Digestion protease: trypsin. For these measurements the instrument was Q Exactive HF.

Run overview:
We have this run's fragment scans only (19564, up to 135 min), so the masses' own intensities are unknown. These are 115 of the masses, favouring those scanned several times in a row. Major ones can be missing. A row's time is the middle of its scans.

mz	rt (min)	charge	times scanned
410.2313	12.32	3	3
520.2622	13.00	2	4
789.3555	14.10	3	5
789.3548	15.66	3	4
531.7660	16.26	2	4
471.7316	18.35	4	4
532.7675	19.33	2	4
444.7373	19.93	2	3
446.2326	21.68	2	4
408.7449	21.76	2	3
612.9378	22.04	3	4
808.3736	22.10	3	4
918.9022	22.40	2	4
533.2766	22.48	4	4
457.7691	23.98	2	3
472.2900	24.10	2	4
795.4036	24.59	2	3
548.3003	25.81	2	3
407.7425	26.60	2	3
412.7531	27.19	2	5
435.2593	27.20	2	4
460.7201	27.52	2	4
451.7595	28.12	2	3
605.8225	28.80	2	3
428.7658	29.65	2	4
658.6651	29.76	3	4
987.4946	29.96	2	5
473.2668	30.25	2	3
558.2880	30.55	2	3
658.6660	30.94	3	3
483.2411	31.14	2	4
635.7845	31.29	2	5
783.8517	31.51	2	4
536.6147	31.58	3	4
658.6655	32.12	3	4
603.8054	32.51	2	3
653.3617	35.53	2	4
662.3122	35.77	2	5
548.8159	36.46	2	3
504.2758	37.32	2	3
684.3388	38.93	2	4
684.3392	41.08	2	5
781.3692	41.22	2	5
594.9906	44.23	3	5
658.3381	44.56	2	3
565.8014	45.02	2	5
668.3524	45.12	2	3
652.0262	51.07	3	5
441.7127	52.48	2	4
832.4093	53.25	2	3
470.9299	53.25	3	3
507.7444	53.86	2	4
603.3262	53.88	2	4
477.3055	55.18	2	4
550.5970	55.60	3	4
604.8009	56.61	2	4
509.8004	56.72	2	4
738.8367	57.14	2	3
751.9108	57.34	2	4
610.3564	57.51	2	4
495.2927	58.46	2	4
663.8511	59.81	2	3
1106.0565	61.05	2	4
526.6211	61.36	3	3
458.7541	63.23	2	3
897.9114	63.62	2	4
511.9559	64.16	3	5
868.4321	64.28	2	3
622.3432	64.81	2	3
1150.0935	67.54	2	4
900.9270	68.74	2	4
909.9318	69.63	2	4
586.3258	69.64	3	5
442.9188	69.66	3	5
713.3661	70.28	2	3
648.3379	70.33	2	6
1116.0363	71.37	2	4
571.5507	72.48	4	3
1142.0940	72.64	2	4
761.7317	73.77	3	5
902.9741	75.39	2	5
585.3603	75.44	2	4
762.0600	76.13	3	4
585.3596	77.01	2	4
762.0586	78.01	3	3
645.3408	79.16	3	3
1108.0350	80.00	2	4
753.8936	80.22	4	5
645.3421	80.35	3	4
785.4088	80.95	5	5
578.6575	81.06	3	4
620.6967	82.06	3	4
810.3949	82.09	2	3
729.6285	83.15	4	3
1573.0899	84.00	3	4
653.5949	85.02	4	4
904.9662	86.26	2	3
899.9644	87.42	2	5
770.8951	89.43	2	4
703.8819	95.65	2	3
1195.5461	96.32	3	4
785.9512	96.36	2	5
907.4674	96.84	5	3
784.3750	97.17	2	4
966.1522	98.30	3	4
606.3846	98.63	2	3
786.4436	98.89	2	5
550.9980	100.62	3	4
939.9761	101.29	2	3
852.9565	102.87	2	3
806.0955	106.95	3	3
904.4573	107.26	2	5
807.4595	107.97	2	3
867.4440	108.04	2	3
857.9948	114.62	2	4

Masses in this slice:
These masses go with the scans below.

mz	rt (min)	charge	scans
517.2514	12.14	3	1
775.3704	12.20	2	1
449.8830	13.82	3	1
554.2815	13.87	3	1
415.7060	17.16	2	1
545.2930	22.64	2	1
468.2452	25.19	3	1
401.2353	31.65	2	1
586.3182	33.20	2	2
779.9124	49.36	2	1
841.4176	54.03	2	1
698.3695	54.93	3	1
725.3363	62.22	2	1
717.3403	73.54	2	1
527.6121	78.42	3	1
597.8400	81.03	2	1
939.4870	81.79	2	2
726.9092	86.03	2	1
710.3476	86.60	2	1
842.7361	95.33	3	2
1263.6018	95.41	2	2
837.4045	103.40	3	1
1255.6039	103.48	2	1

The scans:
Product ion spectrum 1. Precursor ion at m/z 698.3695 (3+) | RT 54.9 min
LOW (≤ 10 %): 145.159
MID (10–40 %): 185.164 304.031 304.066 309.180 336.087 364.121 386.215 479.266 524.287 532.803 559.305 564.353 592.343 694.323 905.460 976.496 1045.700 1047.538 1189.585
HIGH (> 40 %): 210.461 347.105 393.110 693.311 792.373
Possible sequences:
#1 IVEHLPQTQAAIVC[Carbamidomethyl]FPNR - 0.90
Labelled peaks:
- a2, 185.164
- y3, 386.215
- b4, 479.266
- b10^2, 559.305
- a5, 564.353
- b5, 592.343
- y5, 693.311
- y6, 792.373
- y7, 905.460
- y8, 976.496
- y9, 1047.538

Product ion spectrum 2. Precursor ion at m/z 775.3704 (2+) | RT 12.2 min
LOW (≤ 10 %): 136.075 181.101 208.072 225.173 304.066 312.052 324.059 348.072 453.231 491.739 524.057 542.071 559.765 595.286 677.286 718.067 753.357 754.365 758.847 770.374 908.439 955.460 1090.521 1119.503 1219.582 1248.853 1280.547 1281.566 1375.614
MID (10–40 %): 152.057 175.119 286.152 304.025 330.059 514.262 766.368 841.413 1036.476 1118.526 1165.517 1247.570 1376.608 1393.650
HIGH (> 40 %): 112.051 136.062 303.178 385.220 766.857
Possible sequences:
#1 RIDEQQANYEQR - 0.99
Labelled peaks:
- imm. Y, 136.075
- y1, 175.119
- y2-NH3, 286.152
- y2, 303.178
- b3, 385.220
- b4, 514.262
- b9^2, 559.765
- y4, 595.286
- b6-NH3, 753.357
- p-H2O^2, 766.368
- p-NH3^2, 766.857
- b6, 770.374
- b7, 841.413
- y7, 908.439
- b8, 955.460
- y8, 1036.476
- a9, 1090.521
- b9, 1118.526
- y9, 1165.517
- b10, 1247.570
- y10, 1280.547
- b11, 1375.614
- y11-NH3, 1376.608
- y11, 1393.650

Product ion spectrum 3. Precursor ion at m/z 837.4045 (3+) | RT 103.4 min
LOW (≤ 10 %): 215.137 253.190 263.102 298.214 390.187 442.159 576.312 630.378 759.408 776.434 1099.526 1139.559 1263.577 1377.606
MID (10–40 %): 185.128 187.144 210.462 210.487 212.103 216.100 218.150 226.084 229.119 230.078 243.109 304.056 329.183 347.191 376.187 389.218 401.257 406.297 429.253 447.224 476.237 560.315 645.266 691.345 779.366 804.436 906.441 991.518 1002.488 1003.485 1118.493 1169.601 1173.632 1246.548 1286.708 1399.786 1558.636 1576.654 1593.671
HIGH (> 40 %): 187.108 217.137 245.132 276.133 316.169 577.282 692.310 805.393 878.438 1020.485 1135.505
Possible sequences:
#1 MLALFDLIDTNQDNTIDTEEAK - 0.99
Labelled peaks:
- internal-LA, 185.128
- internal-TI-CO, 187.144
- internal-TI, 215.137
- internal-TN, 216.100
- a2, 217.137
- y2, 218.150
- internal-DL, 229.119
- internal-DN, 230.078
- internal-NQ, 243.109
- b2, 245.132
- internal-FD, 263.102
- internal-LAL, 298.214
- b3, 316.169
- y3-H2O, 329.183
- y3, 347.191
- internal-LFD, 376.187
- a4, 401.257
- b4, 429.253
- internal-ALFD, 447.224
- y4, 476.237
- b5, 576.312
- y5, 577.282
- b6, 691.345
- y6, 692.310
- a7, 776.434
- b7, 804.436
- y7, 805.393
- y8, 906.441
- y9-H2O, 1002.488
- y9-H2O M+1, 1003.485
- y9, 1020.485
- y10-NH3, 1118.493
- y10, 1135.505
- y11-NH3, 1246.548
- y11, 1263.577
- y12, 1377.606
- y14-NH3, 1576.654
- y14, 1593.671

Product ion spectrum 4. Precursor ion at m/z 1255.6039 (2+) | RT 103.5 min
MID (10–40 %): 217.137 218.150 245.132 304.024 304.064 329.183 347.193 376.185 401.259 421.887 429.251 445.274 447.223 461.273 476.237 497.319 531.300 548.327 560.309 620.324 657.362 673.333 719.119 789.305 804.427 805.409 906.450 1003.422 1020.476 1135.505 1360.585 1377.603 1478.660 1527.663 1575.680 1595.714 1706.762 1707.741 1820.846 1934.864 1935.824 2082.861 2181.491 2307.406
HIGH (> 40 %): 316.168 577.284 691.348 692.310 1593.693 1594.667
The same neutral mass as scan 3, in a different charge state and at about the same time. Shared peaks include scan 3's y5, y6, y7, y8, y9, y10, y12 and y14.
Possible sequences:
#1 MLALFDLIDTNQDNTIDTEEAK - 0.99
Labelled peaks:
- a2, 217.137
- y2, 218.150
- b2, 245.132
- b3, 316.168
- y3-H2O, 329.183
- y3, 347.193
- internal-LFD, 376.185
- a4, 401.259
- b4, 429.251
- internal-ALFD, 447.223
- y4, 476.237
- y5, 577.284
- b6-H2O, 673.333
- b6, 691.348
- y6, 692.310
- b7, 804.427
- y7, 805.409
- y8, 906.450
- y9, 1020.476
- y10, 1135.505
- y12-NH3, 1360.585
- y12, 1377.603
- y13, 1478.660
- y14-H2O, 1575.680
- y14, 1593.693
- y15, 1706.762
- y17, 1934.864

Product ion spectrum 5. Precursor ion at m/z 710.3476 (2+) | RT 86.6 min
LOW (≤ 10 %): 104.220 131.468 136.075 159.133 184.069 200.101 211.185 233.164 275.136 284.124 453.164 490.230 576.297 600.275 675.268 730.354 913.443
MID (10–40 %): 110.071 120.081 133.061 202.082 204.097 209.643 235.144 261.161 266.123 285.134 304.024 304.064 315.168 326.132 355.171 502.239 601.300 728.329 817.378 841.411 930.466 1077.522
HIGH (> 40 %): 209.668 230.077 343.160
Possible sequences:
#1 NDLFLSEVFHQA - 0.99
Labelled peaks:
- imm. H, 110.071
- imm. F, 120.081
- y2-H2O, 200.101
- a2, 202.082
- b2, 230.077
- internal-HQ, 266.123
- internal-FH, 285.134
- a3, 315.168
- b3-NH3, 326.132
- b3, 343.160
- y3, 355.171
- b4, 490.230
- y4, 502.239
- y5, 601.300
- y6, 730.354
- y7, 817.378
- y8-NH3, 913.443
- y8, 930.466
- y9, 1077.522

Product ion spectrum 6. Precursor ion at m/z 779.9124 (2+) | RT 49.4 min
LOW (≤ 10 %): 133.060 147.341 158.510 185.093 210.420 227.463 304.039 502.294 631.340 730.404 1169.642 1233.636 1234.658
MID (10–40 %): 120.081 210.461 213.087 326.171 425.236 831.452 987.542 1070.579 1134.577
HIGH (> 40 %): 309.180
Possible sequences:
#1 DPIVM[Oxidation]GVTVEAGQVK - 0.99
Labelled peaks:
- a2, 185.093
- b2, 213.087
- b3, 326.171
- b4, 425.236
- y5, 502.294
- y6, 631.340
- y7, 730.404
- y8, 831.452
- y10, 987.542
- y11-CH4SO, 1070.579
- y11, 1134.577
- y12-CH4SO, 1169.642
- y12, 1233.636

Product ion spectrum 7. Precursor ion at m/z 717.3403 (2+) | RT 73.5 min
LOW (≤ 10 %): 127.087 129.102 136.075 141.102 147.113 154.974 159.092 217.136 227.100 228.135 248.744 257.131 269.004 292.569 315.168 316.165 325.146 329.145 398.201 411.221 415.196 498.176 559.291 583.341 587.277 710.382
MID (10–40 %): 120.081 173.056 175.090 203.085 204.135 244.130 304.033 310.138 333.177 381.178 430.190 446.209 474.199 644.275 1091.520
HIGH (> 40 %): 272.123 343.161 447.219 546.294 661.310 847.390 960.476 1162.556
Possible sequences:
#1 DGVAMLWDVNEGK - 0.99
Labelled peaks:
- y1-H2O, 129.102
- y1, 147.113
- imm. W, 159.092
- b2, 173.056
- internal-AM-CO, 175.090
- internal-AM, 203.085
- y2, 204.135
- internal-GVA, 228.135
- a3, 244.130
- b3, 272.123
- y3-H2O, 315.168
- b4-H2O, 325.146
- internal-DVN, 329.145
- y3, 333.177
- b4, 343.161
- y7-H2O^2, 415.196
- y4-NH3, 430.190
- a5, 446.209
- y4, 447.219
- b5, 474.199
- y5, 546.294
- a6, 559.291
- b6, 587.277
- y6, 661.310
- y7, 847.390
- y8, 960.476
- y9, 1091.520
- y10, 1162.556

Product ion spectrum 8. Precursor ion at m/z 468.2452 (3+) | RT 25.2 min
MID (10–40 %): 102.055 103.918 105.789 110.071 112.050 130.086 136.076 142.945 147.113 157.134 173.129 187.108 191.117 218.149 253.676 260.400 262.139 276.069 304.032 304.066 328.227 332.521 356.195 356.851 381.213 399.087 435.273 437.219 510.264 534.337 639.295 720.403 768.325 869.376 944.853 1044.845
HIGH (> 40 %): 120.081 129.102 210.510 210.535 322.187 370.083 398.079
Possible sequences:
#1 LAHLVTEEEYAK - 0.99
Labelled peaks:
- imm. E, 102.055
- imm. H, 110.071
- y1-H2O, 129.102
- y1-NH3, 130.086
- imm. Y, 136.076
- y1, 147.113
- a2, 157.134
- y2, 218.149
- b3, 322.187
- y3, 381.213
- b4, 435.273
- y4, 510.264
- b5, 534.337
- y5, 639.295
- y7, 869.376

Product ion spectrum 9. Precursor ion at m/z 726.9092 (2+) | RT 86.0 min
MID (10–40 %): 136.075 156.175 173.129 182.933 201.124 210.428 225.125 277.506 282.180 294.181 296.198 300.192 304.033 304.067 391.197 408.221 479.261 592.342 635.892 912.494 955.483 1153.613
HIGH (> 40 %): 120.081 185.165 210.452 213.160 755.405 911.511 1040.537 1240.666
Possible sequences:
#1 VLSLEGVYLANFK - 0.99
Labelled peaks:
- imm. F, 120.081
- imm. Y, 136.075
- internal-LS-CO, 173.129
- a2, 185.165
- internal-LS, 201.124
- b2, 213.160
- b3-H2O, 282.180
- y2, 294.181
- b3, 300.192
- y3-NH3, 391.197
- y3, 408.221
- y4, 479.261
- y5, 592.342
- y6, 755.405
- y8, 911.511
- y9, 1040.537
- y10, 1153.613
- y11, 1240.666

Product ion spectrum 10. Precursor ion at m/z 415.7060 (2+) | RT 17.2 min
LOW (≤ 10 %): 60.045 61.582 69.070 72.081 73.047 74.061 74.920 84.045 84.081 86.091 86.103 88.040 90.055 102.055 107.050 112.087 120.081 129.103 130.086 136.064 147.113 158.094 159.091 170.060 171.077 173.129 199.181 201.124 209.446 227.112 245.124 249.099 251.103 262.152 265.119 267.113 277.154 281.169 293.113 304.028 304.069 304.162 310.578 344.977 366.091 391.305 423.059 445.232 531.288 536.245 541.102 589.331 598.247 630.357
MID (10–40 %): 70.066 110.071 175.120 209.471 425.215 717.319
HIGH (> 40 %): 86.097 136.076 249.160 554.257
Possible sequences: not identified

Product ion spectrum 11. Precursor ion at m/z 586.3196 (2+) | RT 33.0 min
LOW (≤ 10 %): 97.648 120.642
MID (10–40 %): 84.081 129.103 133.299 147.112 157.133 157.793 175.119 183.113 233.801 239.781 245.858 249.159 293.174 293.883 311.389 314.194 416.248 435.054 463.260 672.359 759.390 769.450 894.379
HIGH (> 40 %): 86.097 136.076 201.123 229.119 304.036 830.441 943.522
Possible sequences:
#1 EVLGTSPEAIR - 0.99
Labelled peaks:
- imm. L/I, 86.097
- y1, 175.119
- a2, 201.123
- b2, 229.119
- y5^2, 293.174
- y9-H2O^2, 463.260
- y6, 672.359
- y8, 830.441
- y9, 943.522

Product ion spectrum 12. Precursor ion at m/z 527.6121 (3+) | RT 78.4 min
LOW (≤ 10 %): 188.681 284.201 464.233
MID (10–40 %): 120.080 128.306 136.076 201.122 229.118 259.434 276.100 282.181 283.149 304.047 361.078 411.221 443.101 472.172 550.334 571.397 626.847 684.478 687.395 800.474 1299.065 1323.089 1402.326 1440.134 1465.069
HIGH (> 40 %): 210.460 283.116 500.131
Possible sequences: not identified

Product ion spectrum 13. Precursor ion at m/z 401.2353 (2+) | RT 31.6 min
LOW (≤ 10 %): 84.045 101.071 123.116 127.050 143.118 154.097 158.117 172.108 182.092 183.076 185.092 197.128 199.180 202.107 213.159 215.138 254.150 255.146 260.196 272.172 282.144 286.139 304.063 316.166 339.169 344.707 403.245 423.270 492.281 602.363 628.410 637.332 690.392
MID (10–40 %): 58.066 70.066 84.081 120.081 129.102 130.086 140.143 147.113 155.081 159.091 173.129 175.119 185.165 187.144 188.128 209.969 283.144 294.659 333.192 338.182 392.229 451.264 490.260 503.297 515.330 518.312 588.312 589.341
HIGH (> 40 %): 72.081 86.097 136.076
Possible sequences:
#1 QAVGIWK - 0.90
Labelled peaks:
- imm. V, 72.081
- imm. Q-NH3, 84.045
- imm. K-NH3, 84.081
- imm. L/I, 86.097
- a1, 101.071
- y1-H2O, 129.102
- y1-NH3, 130.086
- y1, 147.113
- imm. W, 159.091
- a2, 172.108
- b2-H2O, 182.092
- b2-NH3, 183.076
- b3-NH3, 282.144
- y2-NH3, 316.166
- y2, 333.192
- b4-H2O, 338.182
- b4-NH3, 339.169
- p-H2O^2, 392.229
- b5-H2O, 451.264
- y4, 503.297
- y5, 602.363

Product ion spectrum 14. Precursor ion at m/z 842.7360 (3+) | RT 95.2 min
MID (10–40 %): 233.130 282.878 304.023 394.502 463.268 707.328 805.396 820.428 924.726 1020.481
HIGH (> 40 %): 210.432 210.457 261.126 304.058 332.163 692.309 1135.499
Compared with scan 4, this peptide measures about 15.99 Da heavier. Recurring here: that scan's y6, y7, y9 and y10. Shifted by that mass: scan 4's b2 to 261.126, b3 to 332.163, b7 to 820.428.
Possible sequences:
#1 M[Oxidation]LALFDLIDTNQDNTIDTEEAK - 0.90
Labelled peaks:
- a2, 233.130
- b2, 261.126
- b3, 332.163
- y6, 692.309
- y7, 805.396
- b7, 820.428
- y9, 1020.481
- y10, 1135.499

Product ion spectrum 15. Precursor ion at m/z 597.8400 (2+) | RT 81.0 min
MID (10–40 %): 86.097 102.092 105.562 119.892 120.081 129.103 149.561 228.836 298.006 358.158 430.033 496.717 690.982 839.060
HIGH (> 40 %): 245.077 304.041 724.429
Possible sequences:
#1 DELIPLPELR - 0.90
Labelled peaks:
- imm. L/I, 86.097
- b2, 245.077
- b3, 358.158
- y6, 724.429

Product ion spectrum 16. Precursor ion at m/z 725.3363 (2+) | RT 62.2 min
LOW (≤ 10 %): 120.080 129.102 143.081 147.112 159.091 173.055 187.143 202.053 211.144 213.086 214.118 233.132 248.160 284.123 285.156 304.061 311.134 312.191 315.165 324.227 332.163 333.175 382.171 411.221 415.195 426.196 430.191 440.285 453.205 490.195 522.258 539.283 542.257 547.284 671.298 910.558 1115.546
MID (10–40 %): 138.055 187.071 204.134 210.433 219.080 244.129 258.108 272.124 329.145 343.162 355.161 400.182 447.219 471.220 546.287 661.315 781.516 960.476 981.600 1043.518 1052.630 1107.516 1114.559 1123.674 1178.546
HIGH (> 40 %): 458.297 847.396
Compared with scan 7, the neutral mass is about 15.99 Da heavier. The peaks in common include scan 7's y1, y2, y3, y4, y5, y6, y7 and y8. Moved by the same mass: that scan's b5 to 490.195, y9 to 1107.516, y10 to 1178.546.
Possible sequences:
#1 DGVAM[Oxidation]LWDVNEGK - 0.99
Labelled peaks:
- y1-H2O, 129.102
- y1, 147.112
- imm. W, 159.091
- b2, 173.055
- y2, 204.134
- a3, 244.129
- b3, 272.124
- y3-H2O, 315.165
- internal-DVN, 329.145
- internal-AM[Oxidation]L, 332.163
- y3, 333.175
- b4, 343.162
- internal-VNEG, 400.182
- y7-H2O^2, 415.195
- b5-CH4SO, 426.196
- y4-NH3, 430.191
- y4, 447.219
- b5, 490.195
- b6-CH4SO, 539.283
- y5, 546.287
- y6, 661.315
- y7, 847.396
- y8, 960.476
- y9-CH4SO, 1043.518
- y9, 1107.516
- y10, 1178.546

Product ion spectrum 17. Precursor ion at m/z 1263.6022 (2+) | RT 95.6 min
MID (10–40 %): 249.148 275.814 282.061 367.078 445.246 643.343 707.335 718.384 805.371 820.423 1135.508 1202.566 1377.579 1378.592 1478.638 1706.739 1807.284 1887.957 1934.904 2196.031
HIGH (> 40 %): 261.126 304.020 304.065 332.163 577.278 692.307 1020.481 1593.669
Same neutral mass as scan 14, in a different charge state and at about the same time. The peaks in common include scan 14's b2, b3, b7, y6, y9 and y10.
Possible sequences:
#1 M[Oxidation]LALFDLIDTNQDNTIDTEEAK - 0.99
Labelled peaks:
- b2, 261.126
- b3, 332.163
- b4, 445.246
- y5, 577.278
- b6-CH4SO, 643.343
- y6, 692.307
- b6, 707.335
- b7, 820.423
- y9, 1020.481
- y10, 1135.508
- y13, 1478.638
- y14, 1593.669

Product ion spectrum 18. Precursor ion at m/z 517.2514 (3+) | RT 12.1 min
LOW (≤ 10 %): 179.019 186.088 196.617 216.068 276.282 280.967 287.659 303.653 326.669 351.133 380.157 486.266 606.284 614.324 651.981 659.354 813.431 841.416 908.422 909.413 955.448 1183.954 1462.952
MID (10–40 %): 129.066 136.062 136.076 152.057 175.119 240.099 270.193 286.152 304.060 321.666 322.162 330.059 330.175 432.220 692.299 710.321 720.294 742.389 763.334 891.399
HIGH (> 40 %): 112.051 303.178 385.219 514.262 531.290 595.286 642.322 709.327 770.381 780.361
Same neutral mass as scan 2, in a different charge state and at about the same time. The peaks in common include that scan's b3, b4, b6, b7, y1, y2, y4 and y7.
Possible sequences:
#1 RIDEQQANYEQR - 0.99
Labelled peaks:
- imm. Y, 136.076
- y1, 175.119
- internal-AN, 186.088
- b2, 270.193
- y2-NH3, 286.152
- y2, 303.178
- b5^2, 321.666
- b3, 385.219
- y3, 432.220
- a4, 486.266
- b4, 514.262
- y4, 595.286
- a5, 614.324
- b5, 642.322
- y5-NH3, 692.299
- y5, 709.327
- a6, 742.389
- y6-NH3, 763.334
- b6, 770.381
- y6, 780.361
- b7, 841.416
- y7-NH3, 891.399
- y7, 908.422

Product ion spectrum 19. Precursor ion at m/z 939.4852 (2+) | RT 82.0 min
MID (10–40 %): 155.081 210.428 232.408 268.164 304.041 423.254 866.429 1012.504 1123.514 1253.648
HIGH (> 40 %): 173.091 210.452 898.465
Possible sequences:
#1 GPLEEVLQNPAGYSLYK - 0.90
Labelled peaks:
- b2, 155.081
- b3, 268.164
- y3, 423.254
- y8, 898.465
- y9, 1012.504
- y11, 1253.648

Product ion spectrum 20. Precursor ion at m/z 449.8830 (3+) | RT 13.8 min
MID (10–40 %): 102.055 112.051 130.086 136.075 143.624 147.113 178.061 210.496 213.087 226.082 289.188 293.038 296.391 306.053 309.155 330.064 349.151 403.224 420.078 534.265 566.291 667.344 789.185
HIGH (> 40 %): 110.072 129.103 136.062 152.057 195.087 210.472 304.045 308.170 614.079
Possible sequences:
#1 GHLPEM[Oxidation]TYNAAK - 0.99
Labelled peaks:
- imm. E, 102.055
- imm. H, 110.072
- y1-H2O, 129.103
- y1-NH3, 130.086
- imm. Y, 136.075
- y1, 147.113
- b2, 195.087
- y3, 289.188
- b3, 308.170
- internal-YNA, 349.151
- y4, 403.224
- b5, 534.265
- y5, 566.291
- y6, 667.344

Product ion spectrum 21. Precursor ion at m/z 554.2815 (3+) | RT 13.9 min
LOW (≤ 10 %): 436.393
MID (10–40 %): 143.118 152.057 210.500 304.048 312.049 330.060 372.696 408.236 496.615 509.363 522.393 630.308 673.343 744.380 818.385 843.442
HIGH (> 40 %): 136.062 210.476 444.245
Possible sequences:
#1 APQHPAAAVSTADPAEK - 0.90
Labelled peaks:
- b8^2, 372.696
- y4, 444.245
- y6, 630.308
- b7, 673.343
- b8, 744.380
- y8, 818.385
- b9, 843.442

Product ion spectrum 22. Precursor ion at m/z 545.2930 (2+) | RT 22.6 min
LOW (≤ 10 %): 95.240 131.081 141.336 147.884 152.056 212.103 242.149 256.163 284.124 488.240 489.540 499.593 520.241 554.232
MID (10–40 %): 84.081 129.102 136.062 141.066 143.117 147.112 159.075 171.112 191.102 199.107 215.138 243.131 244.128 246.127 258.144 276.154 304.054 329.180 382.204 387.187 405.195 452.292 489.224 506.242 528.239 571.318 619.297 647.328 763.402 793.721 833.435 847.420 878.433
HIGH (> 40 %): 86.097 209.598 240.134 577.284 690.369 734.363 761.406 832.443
Possible sequences:
#1 GTVAALATEEK - 0.99
Labelled peaks:
- imm. K-NH3, 84.081
- imm. L/I, 86.097
- y1-H2O, 129.102
- a2, 131.081
- b2-H2O, 141.066
- internal-VA-CO, 143.117
- y1, 147.112
- b2, 159.075
- internal-VA, 171.112
- b3-H2O, 240.134
- internal-VAA, 242.149
- internal-AAL, 256.163
- b3, 258.144
- y2, 276.154
- b4, 329.180
- b5-H2O, 382.204
- y3-H2O, 387.187
- y3, 405.195
- y4-H2O, 488.240
- y4-NH3, 489.224
- y4, 506.242
- y5, 577.284
- y6, 690.369
- y7, 761.406
- y8, 832.443

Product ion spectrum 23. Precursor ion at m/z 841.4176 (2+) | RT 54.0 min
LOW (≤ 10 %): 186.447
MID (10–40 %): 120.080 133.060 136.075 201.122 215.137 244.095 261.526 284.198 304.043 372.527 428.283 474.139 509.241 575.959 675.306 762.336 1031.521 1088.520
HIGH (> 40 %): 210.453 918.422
Possible sequences:
#1 GILYM[Oxidation]GLGVSGGEEGAR - 0.90
Labelled peaks:
- imm. Y, 136.075
- internal-GGE, 244.095
- b3, 284.198
- y7, 675.306
- y8, 762.336
- y10, 918.422
- y11, 1031.521
- y12, 1088.520

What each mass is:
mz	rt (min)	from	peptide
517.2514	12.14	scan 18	RIDEQQANYEQR
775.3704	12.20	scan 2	RIDEQQANYEQR
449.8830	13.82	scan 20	GHLPEM[Oxidation]TYNAAK
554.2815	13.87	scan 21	APQHPAAAVSTADPAEK
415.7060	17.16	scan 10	unlabelled
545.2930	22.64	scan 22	GTVAALATEEK
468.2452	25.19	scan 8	LAHLVTEEEYAK
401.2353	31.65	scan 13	QAVGIWK
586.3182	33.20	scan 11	EVLGTSPEAIR
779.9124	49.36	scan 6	DPIVM[Oxidation]GVTVEAGQVK
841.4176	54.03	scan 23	GILYM[Oxidation]GLGVSGGEEGAR
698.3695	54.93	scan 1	IVEHLPQTQAAIVC[Carbamidomethyl]FPNR
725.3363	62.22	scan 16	DGVAM[Oxidation]LWDVNEGK
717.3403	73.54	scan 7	DGVAMLWDVNEGK
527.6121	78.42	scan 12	unlabelled
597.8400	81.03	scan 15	DELIPLPELR
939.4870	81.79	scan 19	GPLEEVLQNPAGYSLYK
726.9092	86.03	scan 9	VLSLEGVYLANFK
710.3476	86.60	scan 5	NDLFLSEVFHQA
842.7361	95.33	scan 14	M[Oxidation]LALFDLIDTNQDNTIDTEEAK
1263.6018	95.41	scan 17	M[Oxidation]LALFDLIDTNQDNTIDTEEAK
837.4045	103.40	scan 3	MLALFDLIDTNQDNTIDTEEAK
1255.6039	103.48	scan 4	MLALFDLIDTNQDNTIDTEEAK